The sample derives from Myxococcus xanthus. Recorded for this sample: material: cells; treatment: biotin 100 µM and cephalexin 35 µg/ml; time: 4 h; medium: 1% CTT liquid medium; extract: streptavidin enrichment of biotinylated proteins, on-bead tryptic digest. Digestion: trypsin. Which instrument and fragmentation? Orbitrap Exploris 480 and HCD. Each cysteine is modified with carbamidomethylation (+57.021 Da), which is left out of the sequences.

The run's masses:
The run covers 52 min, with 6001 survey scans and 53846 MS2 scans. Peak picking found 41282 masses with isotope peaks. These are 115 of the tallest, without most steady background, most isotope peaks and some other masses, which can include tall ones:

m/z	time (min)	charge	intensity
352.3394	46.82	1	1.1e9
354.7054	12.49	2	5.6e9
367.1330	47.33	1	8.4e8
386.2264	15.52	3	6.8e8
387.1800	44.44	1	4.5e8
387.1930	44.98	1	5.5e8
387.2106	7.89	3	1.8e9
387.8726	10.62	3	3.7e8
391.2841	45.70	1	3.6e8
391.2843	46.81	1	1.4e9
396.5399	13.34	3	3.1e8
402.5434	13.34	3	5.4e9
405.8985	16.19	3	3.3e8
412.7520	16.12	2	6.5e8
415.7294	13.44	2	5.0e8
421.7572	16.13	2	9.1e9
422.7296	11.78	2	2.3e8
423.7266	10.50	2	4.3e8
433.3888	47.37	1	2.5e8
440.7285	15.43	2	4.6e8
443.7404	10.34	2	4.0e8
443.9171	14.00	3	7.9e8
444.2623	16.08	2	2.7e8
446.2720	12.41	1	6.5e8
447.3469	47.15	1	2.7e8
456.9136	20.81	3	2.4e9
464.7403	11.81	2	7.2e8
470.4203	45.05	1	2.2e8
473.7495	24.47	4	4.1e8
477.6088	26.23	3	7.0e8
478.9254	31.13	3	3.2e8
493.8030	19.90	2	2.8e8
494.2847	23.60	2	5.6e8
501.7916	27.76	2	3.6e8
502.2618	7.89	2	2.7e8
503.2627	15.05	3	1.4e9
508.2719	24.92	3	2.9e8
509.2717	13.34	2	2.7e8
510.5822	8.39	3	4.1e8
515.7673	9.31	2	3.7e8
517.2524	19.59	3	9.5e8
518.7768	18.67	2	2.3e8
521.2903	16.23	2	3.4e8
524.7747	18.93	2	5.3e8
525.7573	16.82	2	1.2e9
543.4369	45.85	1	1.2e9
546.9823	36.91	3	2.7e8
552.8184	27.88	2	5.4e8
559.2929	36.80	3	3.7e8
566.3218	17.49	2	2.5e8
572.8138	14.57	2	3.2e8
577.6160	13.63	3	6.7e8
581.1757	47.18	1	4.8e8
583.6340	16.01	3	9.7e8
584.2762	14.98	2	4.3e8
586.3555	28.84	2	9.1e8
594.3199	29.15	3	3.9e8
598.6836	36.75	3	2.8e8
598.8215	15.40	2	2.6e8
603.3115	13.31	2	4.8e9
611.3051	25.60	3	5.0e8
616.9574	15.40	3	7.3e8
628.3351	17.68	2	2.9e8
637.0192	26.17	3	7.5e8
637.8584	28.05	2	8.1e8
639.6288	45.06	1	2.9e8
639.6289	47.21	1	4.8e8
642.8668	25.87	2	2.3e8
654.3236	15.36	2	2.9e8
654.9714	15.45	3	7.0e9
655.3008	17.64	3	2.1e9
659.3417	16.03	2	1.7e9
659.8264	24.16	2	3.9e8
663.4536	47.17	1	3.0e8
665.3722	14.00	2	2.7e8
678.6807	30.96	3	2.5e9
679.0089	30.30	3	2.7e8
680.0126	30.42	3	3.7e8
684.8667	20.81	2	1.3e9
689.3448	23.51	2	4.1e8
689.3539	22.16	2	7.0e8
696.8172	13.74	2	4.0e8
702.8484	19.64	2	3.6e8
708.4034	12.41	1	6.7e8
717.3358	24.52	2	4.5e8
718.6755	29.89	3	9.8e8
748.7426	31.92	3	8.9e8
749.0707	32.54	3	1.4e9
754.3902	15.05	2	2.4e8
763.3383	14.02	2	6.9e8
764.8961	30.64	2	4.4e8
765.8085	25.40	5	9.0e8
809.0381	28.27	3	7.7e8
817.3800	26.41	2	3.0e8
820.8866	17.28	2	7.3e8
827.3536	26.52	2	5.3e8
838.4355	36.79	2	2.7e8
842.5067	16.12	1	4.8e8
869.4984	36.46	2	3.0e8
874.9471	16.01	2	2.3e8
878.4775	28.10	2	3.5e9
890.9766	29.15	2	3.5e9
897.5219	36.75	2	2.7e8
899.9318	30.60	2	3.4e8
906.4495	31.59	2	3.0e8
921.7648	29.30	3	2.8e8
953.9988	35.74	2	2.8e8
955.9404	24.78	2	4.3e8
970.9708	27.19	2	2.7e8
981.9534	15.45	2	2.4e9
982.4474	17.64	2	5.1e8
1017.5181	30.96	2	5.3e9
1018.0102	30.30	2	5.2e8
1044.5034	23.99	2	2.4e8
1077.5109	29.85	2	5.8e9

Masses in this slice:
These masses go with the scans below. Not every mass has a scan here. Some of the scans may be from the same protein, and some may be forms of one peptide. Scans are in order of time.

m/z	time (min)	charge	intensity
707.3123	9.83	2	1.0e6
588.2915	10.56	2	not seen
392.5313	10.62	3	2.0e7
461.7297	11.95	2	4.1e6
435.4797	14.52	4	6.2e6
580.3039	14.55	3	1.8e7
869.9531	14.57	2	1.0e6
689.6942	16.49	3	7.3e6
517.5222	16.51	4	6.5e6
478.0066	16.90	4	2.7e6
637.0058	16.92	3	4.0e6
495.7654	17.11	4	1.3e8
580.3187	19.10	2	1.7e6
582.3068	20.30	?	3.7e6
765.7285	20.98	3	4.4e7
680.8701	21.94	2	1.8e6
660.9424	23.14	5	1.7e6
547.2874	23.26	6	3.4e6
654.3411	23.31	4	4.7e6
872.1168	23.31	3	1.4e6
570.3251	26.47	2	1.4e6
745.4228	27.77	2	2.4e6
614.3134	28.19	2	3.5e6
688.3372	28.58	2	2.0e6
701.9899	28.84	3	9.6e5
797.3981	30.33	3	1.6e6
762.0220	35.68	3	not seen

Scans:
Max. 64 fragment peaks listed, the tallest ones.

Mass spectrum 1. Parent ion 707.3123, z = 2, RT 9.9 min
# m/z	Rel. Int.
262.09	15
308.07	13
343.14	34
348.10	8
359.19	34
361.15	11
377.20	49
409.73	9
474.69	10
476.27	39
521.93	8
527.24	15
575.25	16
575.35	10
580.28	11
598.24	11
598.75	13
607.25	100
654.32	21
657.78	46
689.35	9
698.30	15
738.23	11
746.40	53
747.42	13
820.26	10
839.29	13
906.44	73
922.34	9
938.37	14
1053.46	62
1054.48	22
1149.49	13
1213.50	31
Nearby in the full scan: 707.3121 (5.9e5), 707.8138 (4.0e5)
Labelled peaks:
- internal-TC, 262.09
- internal-CM(+15.99), 308.07
- b3-H2O, 343.14
- y3-H2O, 359.19
- b3, 361.15
- y3, 377.20
- y4, 476.27
- y9++, 527.24
- y10-H2O++, 598.24
- y10-NH3++, 598.75
- y10++, 607.25
- y11++, 657.78
- p-H2O++, 698.30
- y7, 746.40
- b7, 839.29
- y8, 906.44
- b8, 938.37
- y9, 1053.46
- y10, 1213.50
Assignment: VTCM(+15.99)CGNVVETK - 0.99
Source protein: Large ribosomal subunit protein bL31 (rpmE, Q1D230)

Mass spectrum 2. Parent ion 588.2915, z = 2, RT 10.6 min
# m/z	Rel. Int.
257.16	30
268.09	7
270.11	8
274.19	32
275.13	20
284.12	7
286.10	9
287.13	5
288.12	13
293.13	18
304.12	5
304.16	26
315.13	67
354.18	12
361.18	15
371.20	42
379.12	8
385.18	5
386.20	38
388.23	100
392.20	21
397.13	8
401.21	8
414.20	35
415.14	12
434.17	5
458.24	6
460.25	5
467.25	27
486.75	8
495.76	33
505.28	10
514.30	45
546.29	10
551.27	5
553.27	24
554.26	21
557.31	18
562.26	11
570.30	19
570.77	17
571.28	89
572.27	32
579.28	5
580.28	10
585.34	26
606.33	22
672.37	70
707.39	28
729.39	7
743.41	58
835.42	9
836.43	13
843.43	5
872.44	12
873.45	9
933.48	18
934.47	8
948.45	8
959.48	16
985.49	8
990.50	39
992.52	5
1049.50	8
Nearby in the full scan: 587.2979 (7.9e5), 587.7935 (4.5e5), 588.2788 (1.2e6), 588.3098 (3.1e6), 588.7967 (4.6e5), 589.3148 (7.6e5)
Labelled peaks:
- y2-H2O, 275.13
- y2, 293.13
- y3, 392.20
- y8-H2O++, 458.24
- y8++, 467.25
- y9-H2O++, 486.75
- y9++, 495.76
- y4, 505.28
- y10-NH3++, 551.27
- p-H2O++, 579.28
- y5, 606.33
- y6, 707.39
- y7, 836.43
- y8, 933.48
- y9, 990.50
Assignment: GQGPETTIVHH - 0.99
Source protein: Biotin carboxyl carrier protein of acetyl-CoA carboxylase (accB, Q1D0B8)

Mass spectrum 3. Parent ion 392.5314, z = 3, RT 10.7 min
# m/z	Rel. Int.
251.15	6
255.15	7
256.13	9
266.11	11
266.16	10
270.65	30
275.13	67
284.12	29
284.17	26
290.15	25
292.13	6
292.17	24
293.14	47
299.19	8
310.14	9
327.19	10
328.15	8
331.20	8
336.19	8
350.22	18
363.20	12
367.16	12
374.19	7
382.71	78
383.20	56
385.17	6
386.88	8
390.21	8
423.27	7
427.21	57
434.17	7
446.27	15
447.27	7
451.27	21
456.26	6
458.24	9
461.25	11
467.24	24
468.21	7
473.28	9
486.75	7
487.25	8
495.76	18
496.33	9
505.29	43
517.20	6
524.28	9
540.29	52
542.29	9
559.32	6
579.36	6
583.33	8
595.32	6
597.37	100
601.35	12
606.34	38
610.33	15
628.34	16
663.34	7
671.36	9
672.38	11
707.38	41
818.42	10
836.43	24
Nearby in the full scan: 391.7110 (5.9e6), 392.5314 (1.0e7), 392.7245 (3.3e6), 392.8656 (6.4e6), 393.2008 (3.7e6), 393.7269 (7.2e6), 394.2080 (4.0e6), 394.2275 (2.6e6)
The same neutral mass as scan 2, in a different charge state and at about the same time. The peaks in common include scan 2's y2, y4, y5, y6, y7, y8++ and y9++.
Labelled peaks:
- internal-GPE-H2O, 266.11
- y2-H2O, 275.13
- internal-GPE, 284.12
- y2, 293.14
- internal-PET-H2O, 310.14
- internal-PET, 328.15
- internal-IVH, 350.22
- internal-GPET, 385.17
- internal-TIVH, 451.27
- y8-H2O++, 458.24
- y8++, 467.24
- y9-H2O++, 486.75
- y9-H2O++ iso1, 487.25
- y9++, 495.76
- y4, 505.29
- y5, 606.34
- y6, 707.38
- y7-H2O, 818.42
- y7, 836.43
Assignment: GQGPETTIVHH - 0.99
Source protein: Biotin carboxyl carrier protein of acetyl-CoA carboxylase (accB, Q1D0B8)

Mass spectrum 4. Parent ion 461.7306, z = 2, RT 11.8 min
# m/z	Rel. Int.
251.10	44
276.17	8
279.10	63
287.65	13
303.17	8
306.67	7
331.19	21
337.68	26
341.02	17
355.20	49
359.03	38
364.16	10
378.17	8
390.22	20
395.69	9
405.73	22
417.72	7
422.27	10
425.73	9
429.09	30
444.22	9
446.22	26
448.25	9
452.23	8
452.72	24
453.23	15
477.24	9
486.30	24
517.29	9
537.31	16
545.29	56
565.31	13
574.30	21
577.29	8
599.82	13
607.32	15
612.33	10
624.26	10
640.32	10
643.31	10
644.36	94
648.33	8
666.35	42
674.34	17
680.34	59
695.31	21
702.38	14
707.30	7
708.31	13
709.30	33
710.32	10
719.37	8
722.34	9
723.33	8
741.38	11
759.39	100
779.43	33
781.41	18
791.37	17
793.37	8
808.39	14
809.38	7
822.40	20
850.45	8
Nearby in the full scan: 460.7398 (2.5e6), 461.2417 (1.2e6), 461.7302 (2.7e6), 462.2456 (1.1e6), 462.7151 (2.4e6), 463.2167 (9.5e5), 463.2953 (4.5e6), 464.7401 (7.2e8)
Labelled peaks:
- a2, 251.10
- b2, 279.10
- y3, 331.19
- b3, 378.17
- y4, 446.22
- p-H2O++, 452.72
- b4, 477.24
- y5, 545.29
- y6, 644.36
- y7-H2O, 741.38
- y7, 759.39
Assignment: YDVVDSPK - 0.98
Source protein: Putative lipoprotein MlpA (mlpA, P38371)

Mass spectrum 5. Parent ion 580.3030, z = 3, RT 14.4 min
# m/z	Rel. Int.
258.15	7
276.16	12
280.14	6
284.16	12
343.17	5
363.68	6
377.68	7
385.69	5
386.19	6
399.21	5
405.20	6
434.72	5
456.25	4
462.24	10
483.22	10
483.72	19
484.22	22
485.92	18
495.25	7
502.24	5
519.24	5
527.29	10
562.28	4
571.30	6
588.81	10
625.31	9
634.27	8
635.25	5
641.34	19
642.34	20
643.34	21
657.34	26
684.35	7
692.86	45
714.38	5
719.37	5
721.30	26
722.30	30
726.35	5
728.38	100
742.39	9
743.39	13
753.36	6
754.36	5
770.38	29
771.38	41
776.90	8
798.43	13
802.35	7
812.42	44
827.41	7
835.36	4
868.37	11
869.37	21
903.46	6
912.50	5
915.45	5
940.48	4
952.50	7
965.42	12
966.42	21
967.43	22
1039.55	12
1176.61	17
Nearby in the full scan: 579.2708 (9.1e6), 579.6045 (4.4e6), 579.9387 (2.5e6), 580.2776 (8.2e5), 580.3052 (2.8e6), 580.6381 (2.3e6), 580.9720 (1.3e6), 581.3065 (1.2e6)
Labelled peaks:
- internal-HAA, 280.14
- y3, 284.16
- b7++, 363.68
- b4, 399.21
- b8-H2O++, 405.20
- b9-NH3++, 462.24
- b11++, 588.81
- b6, 625.31
- b12++, 657.34
- b13-NH3++, 684.35
- b13++, 692.86
- b14-H2O++, 719.37
- b7, 726.35
- b14++, 728.38
- b15++, 776.90
- b16++, 812.42
- b8, 827.41
- y9, 912.50
- b9, 940.48
- b10, 1039.55
- b11, 1176.61
Assignment: RGQGPETTIVHHAAPAP - 0.99
Source protein: Biotin carboxyl carrier protein of acetyl-CoA carboxylase (accB, Q1D0B8)

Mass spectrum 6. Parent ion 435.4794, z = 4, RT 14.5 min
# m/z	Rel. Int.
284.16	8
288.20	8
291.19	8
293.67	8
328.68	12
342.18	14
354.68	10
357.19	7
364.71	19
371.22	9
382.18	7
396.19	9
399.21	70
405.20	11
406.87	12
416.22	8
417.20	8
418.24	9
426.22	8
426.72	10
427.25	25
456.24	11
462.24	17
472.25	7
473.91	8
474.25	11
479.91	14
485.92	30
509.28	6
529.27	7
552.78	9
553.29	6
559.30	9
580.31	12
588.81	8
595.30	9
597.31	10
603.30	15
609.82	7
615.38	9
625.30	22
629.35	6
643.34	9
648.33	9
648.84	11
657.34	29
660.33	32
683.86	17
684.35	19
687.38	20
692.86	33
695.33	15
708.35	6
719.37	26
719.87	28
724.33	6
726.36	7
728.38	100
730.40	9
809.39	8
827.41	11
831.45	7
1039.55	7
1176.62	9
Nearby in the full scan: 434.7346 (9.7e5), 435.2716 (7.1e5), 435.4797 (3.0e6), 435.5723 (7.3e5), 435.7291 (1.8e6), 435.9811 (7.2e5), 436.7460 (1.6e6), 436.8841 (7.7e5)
The same neutral mass as scan 5, at another charge and at about the same time. Shared peaks include that scan's b8, b10, b11, b11++, b12++, b13++, b14++ and y3.
Labelled peaks:
- y3, 284.16
- b3, 342.18
- b7-H2O++, 354.68
- b4-NH3, 382.18
- b4, 399.21
- b8-H2O++, 405.20
- b13+++, 462.24
- b14+++, 485.92
- b11++, 588.81
- a6, 597.31
- b6, 625.30
- b12-H2O++, 648.33
- b12-H2O++ iso1, 648.84
- b12++, 657.34
- b13-H2O++, 683.86
- b13-NH3++, 684.35
- b13++, 692.86
- b7-H2O, 708.35
- b14-H2O++, 719.37
- b14-NH3++, 719.87
- b7, 726.36
- b14++, 728.38
- b8-H2O, 809.39
- b8, 827.41
- b10, 1039.55
- b11, 1176.62
Assignment: RGQGPETTIVHHAAPAP - 0.99
Source protein: Biotin carboxyl carrier protein of acetyl-CoA carboxylase (accB, Q1D0B8)

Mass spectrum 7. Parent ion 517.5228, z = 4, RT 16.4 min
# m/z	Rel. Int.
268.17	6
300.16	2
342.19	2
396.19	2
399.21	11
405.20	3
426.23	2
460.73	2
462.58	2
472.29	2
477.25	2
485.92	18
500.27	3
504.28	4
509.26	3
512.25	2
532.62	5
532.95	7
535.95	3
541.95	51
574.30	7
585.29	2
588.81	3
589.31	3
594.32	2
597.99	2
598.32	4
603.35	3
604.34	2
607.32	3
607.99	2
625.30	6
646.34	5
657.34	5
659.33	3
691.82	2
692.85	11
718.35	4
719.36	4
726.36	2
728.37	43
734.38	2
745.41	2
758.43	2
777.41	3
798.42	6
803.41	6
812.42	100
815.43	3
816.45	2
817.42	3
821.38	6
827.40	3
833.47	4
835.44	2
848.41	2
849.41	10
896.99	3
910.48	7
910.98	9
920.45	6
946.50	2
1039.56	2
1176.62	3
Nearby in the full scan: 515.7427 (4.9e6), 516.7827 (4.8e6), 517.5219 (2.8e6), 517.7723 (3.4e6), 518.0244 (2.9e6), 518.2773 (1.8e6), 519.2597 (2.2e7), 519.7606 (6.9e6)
Relative to scan 6, the neutral mass is about 328.17 Da heavier. Shared peaks include that scan's b8, b10, b11, b11++, b12++, b13++, b14++ and b14+++.
Labelled peaks:
- internal-APV, 268.17
- b3, 342.19
- b4, 399.21
- b8-H2O++, 405.20
- y5-H2O, 426.23
- b14+++, 485.92
- b16+++, 541.95
- b17+++, 574.30
- b11++, 588.81
- b11++ iso1, 589.31
- y7-H2O, 594.32
- b18+++, 607.32
- b6, 625.30
- b12++, 657.34
- b13++, 692.85
- b14-H2O++, 719.36
- b7, 726.36
- b14++, 728.37
- y16-H2O++, 777.41
- b16-H2O++, 803.41
- b16++, 812.42
- b8, 827.40
- b18++, 910.48
- b18++ iso1, 910.98
- b10, 1039.56
- b11, 1176.62
Assignment: RGQGPETTIVHHAAPAPVAAS - 0.99
Source protein: Biotin carboxyl carrier protein of acetyl-CoA carboxylase (accB, Q1D0B8)

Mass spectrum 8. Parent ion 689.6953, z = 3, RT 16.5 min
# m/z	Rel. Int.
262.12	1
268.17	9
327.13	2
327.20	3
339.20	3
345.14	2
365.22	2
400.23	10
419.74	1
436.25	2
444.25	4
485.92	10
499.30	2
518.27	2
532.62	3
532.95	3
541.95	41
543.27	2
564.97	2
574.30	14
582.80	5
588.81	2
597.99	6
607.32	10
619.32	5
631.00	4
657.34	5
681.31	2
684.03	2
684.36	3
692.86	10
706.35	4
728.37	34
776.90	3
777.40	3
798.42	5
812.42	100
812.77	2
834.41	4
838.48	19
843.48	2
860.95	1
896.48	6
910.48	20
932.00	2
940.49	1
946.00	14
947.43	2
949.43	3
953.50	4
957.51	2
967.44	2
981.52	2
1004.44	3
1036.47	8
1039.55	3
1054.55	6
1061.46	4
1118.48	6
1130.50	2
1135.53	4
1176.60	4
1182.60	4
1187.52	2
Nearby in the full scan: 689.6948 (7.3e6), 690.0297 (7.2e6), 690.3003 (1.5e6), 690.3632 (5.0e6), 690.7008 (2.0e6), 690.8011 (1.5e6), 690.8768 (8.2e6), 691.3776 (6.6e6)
Same neutral mass as scan 7, in a different charge state and at about the same time. Shared peaks include that scan's b10, b11, b11++, b12++, b13++, b14++, b16++ and b18++.
Labelled peaks:
- internal-APV, 268.17
- internal-APVA, 339.20
- internal-PAPV, 365.22
- internal-PAPVA, 436.25
- y5, 444.25
- b11++, 588.81
- b12++, 657.34
- p-NH3+++, 684.03
- p-NH3+++ iso1, 684.36
- b13++, 692.86
- b14++, 728.37
- b15++, 776.90
- y16-H2O++, 777.40
- b16++, 812.42
- b17++, 860.95
- b18++, 910.48
- b9, 940.49
- b19++, 946.00
- b20++, 981.52
- b10, 1039.55
- b11, 1176.60
Assignment: RGQGPETTIVHHAAPAPVAAS - 0.99
Source protein: Biotin carboxyl carrier protein of acetyl-CoA carboxylase (accB, Q1D0B8)

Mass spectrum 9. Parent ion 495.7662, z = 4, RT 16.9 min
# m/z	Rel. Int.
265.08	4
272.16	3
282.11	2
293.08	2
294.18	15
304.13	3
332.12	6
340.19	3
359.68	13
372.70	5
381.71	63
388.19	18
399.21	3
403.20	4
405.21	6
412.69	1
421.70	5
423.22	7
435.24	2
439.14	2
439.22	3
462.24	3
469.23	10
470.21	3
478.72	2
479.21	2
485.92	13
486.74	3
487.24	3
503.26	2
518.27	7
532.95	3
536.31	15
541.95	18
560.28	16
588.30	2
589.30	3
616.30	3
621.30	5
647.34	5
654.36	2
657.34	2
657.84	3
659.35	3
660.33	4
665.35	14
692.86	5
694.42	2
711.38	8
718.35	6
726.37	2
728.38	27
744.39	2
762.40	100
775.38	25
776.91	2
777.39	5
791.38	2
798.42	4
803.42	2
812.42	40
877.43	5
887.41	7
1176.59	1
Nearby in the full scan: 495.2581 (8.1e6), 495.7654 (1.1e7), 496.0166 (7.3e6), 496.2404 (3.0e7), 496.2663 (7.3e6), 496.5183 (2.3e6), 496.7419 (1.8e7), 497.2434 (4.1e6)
Labelled peaks: no assignments
Assignment: no peptide assigned

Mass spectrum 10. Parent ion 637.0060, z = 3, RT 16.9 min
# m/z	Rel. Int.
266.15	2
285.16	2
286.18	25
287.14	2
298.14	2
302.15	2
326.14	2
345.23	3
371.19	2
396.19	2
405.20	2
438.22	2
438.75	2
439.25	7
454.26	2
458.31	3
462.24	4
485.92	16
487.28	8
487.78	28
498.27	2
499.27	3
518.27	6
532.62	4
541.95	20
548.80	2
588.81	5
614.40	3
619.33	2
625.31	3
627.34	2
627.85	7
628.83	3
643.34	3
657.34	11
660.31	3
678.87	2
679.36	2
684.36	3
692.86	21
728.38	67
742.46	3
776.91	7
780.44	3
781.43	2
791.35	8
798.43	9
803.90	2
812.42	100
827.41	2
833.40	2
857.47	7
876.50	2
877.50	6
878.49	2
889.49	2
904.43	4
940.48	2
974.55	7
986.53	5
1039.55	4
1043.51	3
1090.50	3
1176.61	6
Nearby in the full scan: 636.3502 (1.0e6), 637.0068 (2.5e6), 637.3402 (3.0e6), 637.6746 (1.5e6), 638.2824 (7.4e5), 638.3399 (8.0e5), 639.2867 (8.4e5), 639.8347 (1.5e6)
Compared with scan 7, the neutral mass is about 158.07 Da lighter. Recurring here: that scan's b8, b10, b11, b11++, b12++, b13++, b14++ and b16++.
Labelled peaks:
- internal-PAP, 266.15
- y3, 286.18
- b8-H2O++, 405.20
- y5, 454.26
- internal-IVHH, 487.28
- b11++, 588.81
- b6, 625.31
- b12++, 657.34
- b13++, 692.86
- b14++, 728.38
- b15++, 776.91
- b16-NH3++, 803.90
- b16++, 812.42
- b8, 827.41
- b9, 940.48
- b10, 1039.55
- b11, 1176.61
Assignment: RGQGPETTIVHHAAPAPVA - 0.99
Source protein: Biotin carboxyl carrier protein of acetyl-CoA carboxylase (accB, Q1D0B8)

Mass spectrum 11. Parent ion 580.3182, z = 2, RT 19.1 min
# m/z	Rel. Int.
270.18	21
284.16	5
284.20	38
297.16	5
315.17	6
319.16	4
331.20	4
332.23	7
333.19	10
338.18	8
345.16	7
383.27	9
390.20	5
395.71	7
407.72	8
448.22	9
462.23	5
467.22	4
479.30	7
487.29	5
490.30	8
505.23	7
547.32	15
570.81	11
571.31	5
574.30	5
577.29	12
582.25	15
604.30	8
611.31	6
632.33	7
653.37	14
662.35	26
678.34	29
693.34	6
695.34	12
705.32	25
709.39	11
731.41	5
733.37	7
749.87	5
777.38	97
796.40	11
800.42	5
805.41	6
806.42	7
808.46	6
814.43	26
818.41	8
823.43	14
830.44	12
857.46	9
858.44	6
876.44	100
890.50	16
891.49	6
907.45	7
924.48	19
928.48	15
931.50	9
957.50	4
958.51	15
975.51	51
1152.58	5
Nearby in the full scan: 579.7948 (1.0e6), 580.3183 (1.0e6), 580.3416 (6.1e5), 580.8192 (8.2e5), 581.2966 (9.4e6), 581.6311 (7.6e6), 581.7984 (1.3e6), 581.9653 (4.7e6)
Labelled peaks:
- b3, 284.20
- b4, 383.27
- y5, 547.32
- y6, 662.35
- y7, 777.38
- y8, 876.44
- y9-H2O, 957.50
- y9, 975.51
Assignment: ALVVDDSLTAR - 0.99
Source protein: histidine kinase (BHS09_30160, A0AAE6KUX4)
Apparently also in the isolation window: GKEFQDITNETFKGK [z=3] - b3 315.17, y3 332.23, b4 462.23, y4 479.30, b6 705.32, y6 709.39, b7 818.41, y7 823.43, y8 924.48

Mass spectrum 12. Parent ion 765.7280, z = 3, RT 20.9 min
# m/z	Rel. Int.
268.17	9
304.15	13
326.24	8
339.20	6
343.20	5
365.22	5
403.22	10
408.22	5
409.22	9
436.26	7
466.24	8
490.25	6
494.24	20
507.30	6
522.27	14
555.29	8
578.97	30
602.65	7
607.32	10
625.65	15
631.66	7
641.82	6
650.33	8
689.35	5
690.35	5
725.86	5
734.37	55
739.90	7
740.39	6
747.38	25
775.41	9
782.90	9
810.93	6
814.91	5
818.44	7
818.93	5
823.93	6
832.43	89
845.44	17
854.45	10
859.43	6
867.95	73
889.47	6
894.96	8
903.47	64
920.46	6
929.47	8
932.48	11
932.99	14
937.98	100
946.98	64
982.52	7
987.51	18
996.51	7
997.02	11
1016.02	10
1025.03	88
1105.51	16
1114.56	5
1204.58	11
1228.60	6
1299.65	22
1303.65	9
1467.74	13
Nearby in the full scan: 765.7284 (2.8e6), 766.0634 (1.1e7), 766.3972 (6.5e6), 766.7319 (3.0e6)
Labelled peaks:
- internal-APV, 268.17
- y3, 304.15
- internal-APVA, 339.20
- internal-SVGV, 343.20
- internal-PAPV, 365.22
- y4, 403.22
- internal-PAPVA, 436.26
- y5, 490.25
- b13++, 650.33
- b15-NH3++, 725.86
- b15++, 734.37
- b16++, 782.90
- b17-NH3++, 823.93
- b17++, 832.43
- b18-NH3++, 859.43
- b18++, 867.95
- b19-NH3++, 894.96
- b19++, 903.47
- b20-H2O++, 937.98
- b20++, 946.98
- b21-H2O++, 987.51
- b21++, 996.51
- b21++ iso1, 997.02
- b22-H2O++, 1016.02
- b22++, 1025.03
- b13, 1299.65
- b15, 1467.74
Assignment: GQGPETTIVHHAAPAPVAASVGVE - 0.90
Source protein: Biotin carboxyl carrier protein of acetyl-CoA carboxylase (accB, Q1D0B8)

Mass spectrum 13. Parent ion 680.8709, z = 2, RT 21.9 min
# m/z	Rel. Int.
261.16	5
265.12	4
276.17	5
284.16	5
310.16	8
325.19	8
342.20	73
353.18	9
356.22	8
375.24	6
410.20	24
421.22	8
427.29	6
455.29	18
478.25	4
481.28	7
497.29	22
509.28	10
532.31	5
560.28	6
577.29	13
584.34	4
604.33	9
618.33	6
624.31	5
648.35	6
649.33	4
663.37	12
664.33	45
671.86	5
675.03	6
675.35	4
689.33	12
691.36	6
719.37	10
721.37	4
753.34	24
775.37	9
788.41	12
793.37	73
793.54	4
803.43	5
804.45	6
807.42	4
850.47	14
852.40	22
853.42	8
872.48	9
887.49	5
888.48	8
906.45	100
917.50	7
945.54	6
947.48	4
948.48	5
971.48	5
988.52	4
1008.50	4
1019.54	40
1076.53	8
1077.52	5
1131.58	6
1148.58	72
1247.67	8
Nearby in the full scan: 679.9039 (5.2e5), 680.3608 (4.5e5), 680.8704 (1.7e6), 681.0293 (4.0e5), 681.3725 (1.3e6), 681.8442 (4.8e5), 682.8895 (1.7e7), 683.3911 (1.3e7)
Labelled peaks:
- y2, 276.17
- b3, 342.20
- internal-EIL, 356.22
- y3, 375.24
- a4, 427.29
- b4, 455.29
- y5, 577.29
- y6, 664.33
- p-H2O++, 671.86
- y7, 793.37
- y8, 906.45
- y9, 1019.54
- y10, 1148.58
Assignment: IVEILESSDVTR - 0.99
Source protein: Biotin carboxyl carrier protein of acetyl-CoA carboxylase (accB, Q1D0B8)

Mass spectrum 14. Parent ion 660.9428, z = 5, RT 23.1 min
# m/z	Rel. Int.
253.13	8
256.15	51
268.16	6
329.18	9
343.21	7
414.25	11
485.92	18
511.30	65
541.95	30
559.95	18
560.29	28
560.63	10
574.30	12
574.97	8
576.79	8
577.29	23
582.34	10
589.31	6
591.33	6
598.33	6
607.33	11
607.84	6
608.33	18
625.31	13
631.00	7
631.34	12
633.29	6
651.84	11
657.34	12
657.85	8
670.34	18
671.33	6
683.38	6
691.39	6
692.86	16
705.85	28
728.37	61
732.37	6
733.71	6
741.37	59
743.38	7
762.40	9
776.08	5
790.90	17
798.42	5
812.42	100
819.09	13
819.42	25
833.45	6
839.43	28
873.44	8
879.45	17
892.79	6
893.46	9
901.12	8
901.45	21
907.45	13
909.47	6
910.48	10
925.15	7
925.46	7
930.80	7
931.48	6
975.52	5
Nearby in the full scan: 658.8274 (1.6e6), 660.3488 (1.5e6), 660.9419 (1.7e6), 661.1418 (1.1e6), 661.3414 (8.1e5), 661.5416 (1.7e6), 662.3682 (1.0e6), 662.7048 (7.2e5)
Against scan 8, this peptide measures about 1233.61 Da heavier. Shared peaks include scan 8's b12++, b13++, b14++, b16++ and b18++.
Labelled peaks:
- y5++, 256.15
- internal-APV, 268.16
- internal-VAAS, 329.18
- y3, 343.21
- b14+++, 485.92
- y5, 511.30
- b16+++, 541.95
- b17+++, 574.30
- y11++, 577.29
- y6, 582.34
- b18+++, 607.33
- b6, 625.31
- b19+++, 631.00
- b19+++ iso1, 631.34
- b12++, 657.34
- y13++, 670.34
- y7, 683.38
- b13++, 692.86
- y14++, 705.85
- b14++, 728.37
- y15-H2O++, 732.37
- y15++, 741.37
- y16++, 790.90
- b16++, 812.42
- b25+++, 819.09
- b25+++ iso1, 819.42
- y17++, 839.43
- b26+++, 873.44
- y27+++, 892.79
- b18++, 910.48
- b28+++, 930.80
Assignment: RGQGPETTIVHHAAPAPVAASVGVEYTAPAAPR, carrying a sodium ion in place of a proton (+21.982 Da) at an undetermined site - 0.90
Source protein: Biotin carboxyl carrier protein of acetyl-CoA carboxylase (accB, Q1D0B8)

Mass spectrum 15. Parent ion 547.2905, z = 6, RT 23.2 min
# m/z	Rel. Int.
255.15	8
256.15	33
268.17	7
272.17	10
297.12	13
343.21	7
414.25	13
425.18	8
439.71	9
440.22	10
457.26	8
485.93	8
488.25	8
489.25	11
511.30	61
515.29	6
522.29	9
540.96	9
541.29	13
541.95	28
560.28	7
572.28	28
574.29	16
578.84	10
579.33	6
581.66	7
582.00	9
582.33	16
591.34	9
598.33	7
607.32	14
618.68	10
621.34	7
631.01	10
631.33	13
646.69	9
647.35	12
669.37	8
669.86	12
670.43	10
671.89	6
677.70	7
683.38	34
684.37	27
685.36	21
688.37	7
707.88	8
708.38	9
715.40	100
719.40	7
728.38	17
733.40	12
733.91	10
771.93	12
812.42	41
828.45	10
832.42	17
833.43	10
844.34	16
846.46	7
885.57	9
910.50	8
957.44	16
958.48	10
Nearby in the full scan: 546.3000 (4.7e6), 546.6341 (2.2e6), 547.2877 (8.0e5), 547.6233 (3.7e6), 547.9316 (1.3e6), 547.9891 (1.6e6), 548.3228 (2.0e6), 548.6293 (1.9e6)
Relative to scan 14, this peptide measures about 21.98 Da lighter. Recurring here: scan 14's b18++, b18+++, b19+++, y3, y5, y5++, y6 and y7. Moved by the same mass, divided by the ion's charge: scan 14's y17++ to 828.45.
Labelled peaks:
- y2-NH3, 255.15
- y5++, 256.15
- internal-APV, 268.17
- y2, 272.17
- y3, 343.21
- y4, 414.25
- b14+++, 485.93
- y9++, 488.25
- y5, 511.30
- b16+++, 541.95
- b17+++, 574.29
- y6, 582.33
- b18+++, 607.32
- b19+++, 631.01
- y7, 683.38
- b14++, 728.38
- b16++, 812.42
- y17++, 828.45
- b18++, 910.50
- y9-NH3, 958.48
Assignment: RGQGPETTIVHHAAPAPVAASVGVEYTAPAAPR - 0.90
Source protein: Biotin carboxyl carrier protein of acetyl-CoA carboxylase (accB, Q1D0B8)

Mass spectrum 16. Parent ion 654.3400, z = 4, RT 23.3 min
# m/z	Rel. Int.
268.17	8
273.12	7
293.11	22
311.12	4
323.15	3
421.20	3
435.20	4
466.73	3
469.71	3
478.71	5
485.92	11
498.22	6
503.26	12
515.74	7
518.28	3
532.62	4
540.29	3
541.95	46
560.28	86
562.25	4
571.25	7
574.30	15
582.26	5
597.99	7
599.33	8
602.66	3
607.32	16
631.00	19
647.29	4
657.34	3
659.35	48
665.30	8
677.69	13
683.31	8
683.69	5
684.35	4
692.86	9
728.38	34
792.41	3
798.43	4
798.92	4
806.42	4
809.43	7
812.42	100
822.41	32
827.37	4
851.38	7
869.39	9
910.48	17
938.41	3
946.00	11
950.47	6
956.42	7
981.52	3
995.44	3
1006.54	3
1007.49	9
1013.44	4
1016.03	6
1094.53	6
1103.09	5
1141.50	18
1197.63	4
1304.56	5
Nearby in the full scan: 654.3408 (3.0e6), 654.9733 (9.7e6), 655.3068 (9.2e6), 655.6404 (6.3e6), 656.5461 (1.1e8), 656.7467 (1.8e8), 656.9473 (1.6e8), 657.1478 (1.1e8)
Compared with scan 8, the neutral mass is about 547.27 Da heavier. Recurring here: scan 8's b12++, b13++, b14++, b16++, b18++, b19++ and b20++.
Labelled peaks:
- internal-APV, 268.17
- y2-H2O, 293.11
- y2, 311.12
- b14+++, 485.92
- b16+++, 541.95
- b17+++, 574.30
- b18+++, 607.32
- b19+++, 631.00
- b12++, 657.34
- b21+++, 683.69
- b13++, 692.86
- b14++, 728.38
- b16++, 812.42
- b18++, 910.48
- b19++, 946.00
- b20++, 981.52
- b21-H2O++, 1016.03
- b23++, 1103.09
Assignment: RGQGPETTIVHHAAPAPVAASVGVEY - 0.90
Source protein: Biotin carboxyl carrier protein of acetyl-CoA carboxylase (accB, Q1D0B8)

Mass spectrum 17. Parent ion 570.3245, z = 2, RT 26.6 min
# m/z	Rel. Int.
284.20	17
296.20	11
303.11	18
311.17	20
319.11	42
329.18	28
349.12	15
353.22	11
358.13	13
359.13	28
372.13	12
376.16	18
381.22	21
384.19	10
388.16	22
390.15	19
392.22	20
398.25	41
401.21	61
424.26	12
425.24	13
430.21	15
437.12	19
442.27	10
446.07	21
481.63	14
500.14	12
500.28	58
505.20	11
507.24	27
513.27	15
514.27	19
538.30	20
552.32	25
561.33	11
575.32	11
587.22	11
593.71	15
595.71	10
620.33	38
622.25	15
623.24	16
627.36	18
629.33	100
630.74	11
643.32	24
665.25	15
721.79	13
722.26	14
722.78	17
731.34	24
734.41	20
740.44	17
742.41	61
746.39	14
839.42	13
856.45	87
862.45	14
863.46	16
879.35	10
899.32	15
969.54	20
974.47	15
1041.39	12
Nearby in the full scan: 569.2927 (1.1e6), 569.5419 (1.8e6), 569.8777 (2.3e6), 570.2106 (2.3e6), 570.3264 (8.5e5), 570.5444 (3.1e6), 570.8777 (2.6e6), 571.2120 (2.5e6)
Labelled peaks:
- b3, 284.20
- b4-NH3, 381.22
- y3-NH3, 384.19
- y3, 401.21
- y4, 500.28
- p-H2O++, 561.33
- y5, 629.33
- y6, 742.41
- y7-NH3, 839.42
- y7, 856.45
- y8, 969.54
Assignment: GLLNLEVPER - 0.99
Source protein: AAA family ATPase (BHS09_28845, A0AAE6G498)
Apparently also in the isolation window: SMKPDTALEILDSTGK [z=3] - y4 392.22, y5 507.24, y6 620.33, b7 731.34

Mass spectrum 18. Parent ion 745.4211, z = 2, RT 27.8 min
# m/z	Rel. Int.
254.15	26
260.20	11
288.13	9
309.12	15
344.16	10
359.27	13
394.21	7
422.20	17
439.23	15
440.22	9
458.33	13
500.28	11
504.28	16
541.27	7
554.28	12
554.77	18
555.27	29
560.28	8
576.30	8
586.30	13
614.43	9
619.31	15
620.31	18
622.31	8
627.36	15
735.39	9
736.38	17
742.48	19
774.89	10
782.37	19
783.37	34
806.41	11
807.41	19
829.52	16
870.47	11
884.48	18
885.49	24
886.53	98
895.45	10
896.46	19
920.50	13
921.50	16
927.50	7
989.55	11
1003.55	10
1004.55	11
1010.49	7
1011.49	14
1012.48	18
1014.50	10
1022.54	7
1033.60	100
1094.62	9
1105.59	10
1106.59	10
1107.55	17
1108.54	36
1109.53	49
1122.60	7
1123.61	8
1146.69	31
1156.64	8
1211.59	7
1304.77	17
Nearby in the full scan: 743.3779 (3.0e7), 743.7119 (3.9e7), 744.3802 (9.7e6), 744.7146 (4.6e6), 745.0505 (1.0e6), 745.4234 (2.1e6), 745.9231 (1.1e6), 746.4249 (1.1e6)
Labelled peaks:
- y2, 260.20
- b4, 344.16
- y3, 359.27
- b5-H2O, 439.23
- y4, 458.33
- b6-H2O, 586.30
- y6, 614.43
- y8, 742.48
- y10, 886.53
- b12-H2O, 1014.50
- y11, 1033.60
- y12, 1146.69
Assignment: GQGTLFGSGAGVVVLK - 0.99
Source protein: Polyketide synthase type I (MXAN_3620, Q1D6B6)

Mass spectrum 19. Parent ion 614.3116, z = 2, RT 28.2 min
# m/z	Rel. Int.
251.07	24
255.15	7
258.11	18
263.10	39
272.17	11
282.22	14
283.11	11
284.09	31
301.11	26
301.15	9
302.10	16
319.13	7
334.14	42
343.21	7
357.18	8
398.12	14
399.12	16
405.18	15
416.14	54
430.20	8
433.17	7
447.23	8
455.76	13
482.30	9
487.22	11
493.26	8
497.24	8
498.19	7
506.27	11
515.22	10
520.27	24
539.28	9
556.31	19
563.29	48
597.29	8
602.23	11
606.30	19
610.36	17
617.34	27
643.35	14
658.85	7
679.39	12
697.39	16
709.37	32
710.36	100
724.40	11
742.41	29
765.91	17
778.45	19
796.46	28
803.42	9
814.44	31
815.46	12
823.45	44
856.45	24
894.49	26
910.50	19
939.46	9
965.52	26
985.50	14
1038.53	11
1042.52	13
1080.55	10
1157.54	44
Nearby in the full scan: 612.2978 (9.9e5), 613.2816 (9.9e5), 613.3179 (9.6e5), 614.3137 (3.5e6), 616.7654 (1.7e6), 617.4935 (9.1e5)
Labelled peaks:
- y2-NH3, 255.15
- internal-DAA, 258.11
- b2, 263.10
- y2, 272.17
- b3, 334.14
- y3, 343.21
- b4, 405.18
- y4, 506.27
- y5, 563.29
- y6, 710.36
- y7, 823.45
- y8, 894.49
- y9, 965.52
- y10, 1080.55
Assignment: FDAALFGYAPR - 0.99
Source protein: Polyketide synthase type I (MXAN_3620, Q1D6B6)

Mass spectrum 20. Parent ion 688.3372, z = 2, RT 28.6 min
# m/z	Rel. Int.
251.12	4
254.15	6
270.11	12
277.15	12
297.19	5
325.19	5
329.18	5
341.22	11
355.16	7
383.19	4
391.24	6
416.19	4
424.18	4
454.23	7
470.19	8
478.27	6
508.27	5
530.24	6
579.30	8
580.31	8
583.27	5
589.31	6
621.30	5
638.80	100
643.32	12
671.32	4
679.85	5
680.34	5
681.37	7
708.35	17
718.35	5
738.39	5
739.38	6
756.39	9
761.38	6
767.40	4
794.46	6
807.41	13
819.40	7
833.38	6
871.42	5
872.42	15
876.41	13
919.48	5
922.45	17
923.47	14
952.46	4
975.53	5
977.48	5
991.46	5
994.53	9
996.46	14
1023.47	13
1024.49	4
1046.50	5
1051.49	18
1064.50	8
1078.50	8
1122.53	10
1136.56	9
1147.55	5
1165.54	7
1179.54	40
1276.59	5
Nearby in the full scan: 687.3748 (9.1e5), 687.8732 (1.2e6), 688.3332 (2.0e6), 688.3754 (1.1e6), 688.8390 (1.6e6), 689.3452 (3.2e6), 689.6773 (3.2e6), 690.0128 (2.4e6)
Labelled peaks:
- b3, 254.15
- a4, 297.19
- b4, 325.19
- internal-PGAE, 355.16
- b5, 454.23
- internal-PGAED, 470.19
- y3, 508.27
- y4, 579.30
- y11++, 638.80
- y5, 708.35
- y6, 807.41
- y7, 922.45
- y8, 1051.49
- y9, 1122.53
- y10, 1179.54
- y11, 1276.59
Assignment: VPGAEDVEAFWR - 0.99
Source protein: Polyketide synthase type I (MXAN_3620, Q1D6B6)

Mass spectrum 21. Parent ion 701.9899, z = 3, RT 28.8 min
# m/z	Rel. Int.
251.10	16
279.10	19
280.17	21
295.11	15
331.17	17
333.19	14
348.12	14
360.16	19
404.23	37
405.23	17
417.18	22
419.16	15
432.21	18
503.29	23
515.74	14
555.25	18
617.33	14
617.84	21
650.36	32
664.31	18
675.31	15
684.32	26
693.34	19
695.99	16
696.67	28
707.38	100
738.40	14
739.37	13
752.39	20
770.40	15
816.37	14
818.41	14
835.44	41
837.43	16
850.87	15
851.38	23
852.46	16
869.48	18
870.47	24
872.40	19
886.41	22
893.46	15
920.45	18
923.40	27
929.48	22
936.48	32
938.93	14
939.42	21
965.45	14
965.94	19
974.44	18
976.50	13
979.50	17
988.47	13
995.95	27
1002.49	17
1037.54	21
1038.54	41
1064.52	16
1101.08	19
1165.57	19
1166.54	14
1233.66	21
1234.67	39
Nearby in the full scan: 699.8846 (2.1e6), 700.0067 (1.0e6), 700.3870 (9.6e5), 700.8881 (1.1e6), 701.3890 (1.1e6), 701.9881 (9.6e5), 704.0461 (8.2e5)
Labelled peaks: no assignments
Assignment: unidentified
Part of the spectrum fits: IGVDLANSVPVTTQGFVTQR [z=3] - y4 503.29, y5 650.36, y6 707.38, b8 770.40, y7 835.44, b9 869.48, y8 936.48, y9 1037.54, y11 1233.66

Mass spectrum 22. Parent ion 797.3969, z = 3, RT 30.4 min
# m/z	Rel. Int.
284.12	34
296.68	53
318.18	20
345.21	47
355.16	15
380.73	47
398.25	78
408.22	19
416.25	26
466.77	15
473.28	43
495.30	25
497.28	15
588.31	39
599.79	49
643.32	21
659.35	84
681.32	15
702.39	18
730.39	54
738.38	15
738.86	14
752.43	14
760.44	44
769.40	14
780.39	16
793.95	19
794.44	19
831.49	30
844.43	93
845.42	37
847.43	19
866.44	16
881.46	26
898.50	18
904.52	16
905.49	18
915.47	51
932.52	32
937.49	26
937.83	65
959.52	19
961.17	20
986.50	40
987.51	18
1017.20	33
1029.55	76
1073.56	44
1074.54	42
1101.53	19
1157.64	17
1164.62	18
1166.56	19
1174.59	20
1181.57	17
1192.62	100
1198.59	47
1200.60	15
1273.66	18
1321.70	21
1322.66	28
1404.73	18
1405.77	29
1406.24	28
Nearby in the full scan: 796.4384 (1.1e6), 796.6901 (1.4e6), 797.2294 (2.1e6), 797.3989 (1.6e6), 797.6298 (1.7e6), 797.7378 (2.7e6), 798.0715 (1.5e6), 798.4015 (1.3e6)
Labelled peaks:
- internal-PDA, 284.12
- b3, 318.18
- internal-PDAA, 355.16
- y4, 473.28
- y5, 588.31
- y12++, 599.79
- y6, 659.35
- y13++, 681.32
- b6, 702.39
- y7, 730.39
- b13++, 738.38
- y8, 844.43
- b16++, 866.44
- y9, 915.47
- y10, 986.50
- b9, 1029.55
- y11, 1101.53
- a10, 1164.62
- y12-NH3, 1181.57
- b10, 1192.62
- y12, 1198.59
Assignment: LGFDLRPVMYPDAANAADAVQR - 0.90
Source protein: Polyketide synthase type I (MXAN_3620, Q1D6B6)

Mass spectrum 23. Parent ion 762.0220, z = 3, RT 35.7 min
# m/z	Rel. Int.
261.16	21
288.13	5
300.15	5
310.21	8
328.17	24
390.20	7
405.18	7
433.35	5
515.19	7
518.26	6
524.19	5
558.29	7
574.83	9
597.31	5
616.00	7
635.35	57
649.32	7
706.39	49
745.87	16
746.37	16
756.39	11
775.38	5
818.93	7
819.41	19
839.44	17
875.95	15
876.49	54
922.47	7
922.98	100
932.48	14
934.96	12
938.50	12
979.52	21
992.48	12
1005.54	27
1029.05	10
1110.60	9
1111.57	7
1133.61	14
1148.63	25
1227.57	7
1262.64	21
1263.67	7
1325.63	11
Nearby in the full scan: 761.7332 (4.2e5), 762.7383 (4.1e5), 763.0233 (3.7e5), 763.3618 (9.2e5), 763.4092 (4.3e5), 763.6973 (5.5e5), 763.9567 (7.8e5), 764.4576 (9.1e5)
Labelled peaks:
- y10++, 574.83
- y5, 597.31
- y7, 839.44
- y8, 938.50
- y18++, 992.48
- y10, 1148.63
Assignment: DANGDECTTTAPLVELMGVYK - 0.85
Source protein: Putative lipoprotein MlpA (mlpA, P38371)

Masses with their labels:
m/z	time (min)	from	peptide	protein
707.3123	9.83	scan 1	VTCM(+15.99)CGNVVETK	rpmE
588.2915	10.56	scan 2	GQGPETTIVHH	accB
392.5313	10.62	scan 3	GQGPETTIVHH	accB
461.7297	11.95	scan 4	YDVVDSPK	mlpA
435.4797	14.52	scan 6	RGQGPETTIVHHAAPAP	accB
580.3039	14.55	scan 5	RGQGPETTIVHHAAPAP	accB
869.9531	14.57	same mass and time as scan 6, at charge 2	RGQGPETTIVHHAAPAP	accB
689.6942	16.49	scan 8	RGQGPETTIVHHAAPAPVAAS	accB
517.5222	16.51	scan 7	RGQGPETTIVHHAAPAPVAAS	accB
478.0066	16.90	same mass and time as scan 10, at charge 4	RGQGPETTIVHHAAPAPVA	accB
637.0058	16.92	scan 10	RGQGPETTIVHHAAPAPVA	accB
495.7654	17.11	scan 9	unlabelled	-
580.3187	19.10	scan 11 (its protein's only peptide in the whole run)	ALVVDDSLTAR	histidine kinase (A0AAE6KUX4) (rests on one peptide)
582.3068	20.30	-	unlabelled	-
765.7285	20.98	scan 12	GQGPETTIVHHAAPAPVAASVGVE	accB
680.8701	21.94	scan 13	IVEILESSDVTR	accB
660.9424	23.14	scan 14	RGQGPETTIVHHAAPAPVAASVGVEYTAPAAPR plus a sodium ion in place of a proton (+21.982 Da), site not determined	accB
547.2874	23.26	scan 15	RGQGPETTIVHHAAPAPVAASVGVEYTAPAAPR	accB
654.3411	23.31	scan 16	RGQGPETTIVHHAAPAPVAASVGVEY	accB
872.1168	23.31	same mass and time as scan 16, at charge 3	RGQGPETTIVHHAAPAPVAASVGVEY	accB
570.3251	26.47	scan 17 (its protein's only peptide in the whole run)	GLLNLEVPER	AAA family ATPase (A0AAE6G498) (rests on one peptide)
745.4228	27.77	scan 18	GQGTLFGSGAGVVVLK	Polyketide synthase type I (Q1D6B6)
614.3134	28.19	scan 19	FDAALFGYAPR	Polyketide synthase type I (Q1D6B6)
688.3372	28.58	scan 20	VPGAEDVEAFWR	Polyketide synthase type I (Q1D6B6)
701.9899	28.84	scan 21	unlabelled	-
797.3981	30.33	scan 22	LGFDLRPVMYPDAANAADAVQR	Polyketide synthase type I (Q1D6B6)
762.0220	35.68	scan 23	DANGDECTTTAPLVELMGVYK	mlpA

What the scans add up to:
- Scans 2, 3, 5, 6, 7, 8, 10, 12, 13, 14, 15 and 16: 8 peptides of Biotin carboxyl carrier protein of acetyl-CoA carboxylase (accB, Q1D0B8). These scans cover residues 39-50 and 64-96 of its 199 residues.
- Scans 4 and 23: 2 peptides of Putative lipoprotein MlpA (mlpA, P38371). These scans cover residues 43-71 of its 236 residues.
- Scans 18, 19, 20 and 22: 4 peptides of Polyketide synthase type I (MXAN_3620, Q1D6B6). These scans cover residues 24-35, 80-90, 243-258 and 576-597 of its 1507 residues.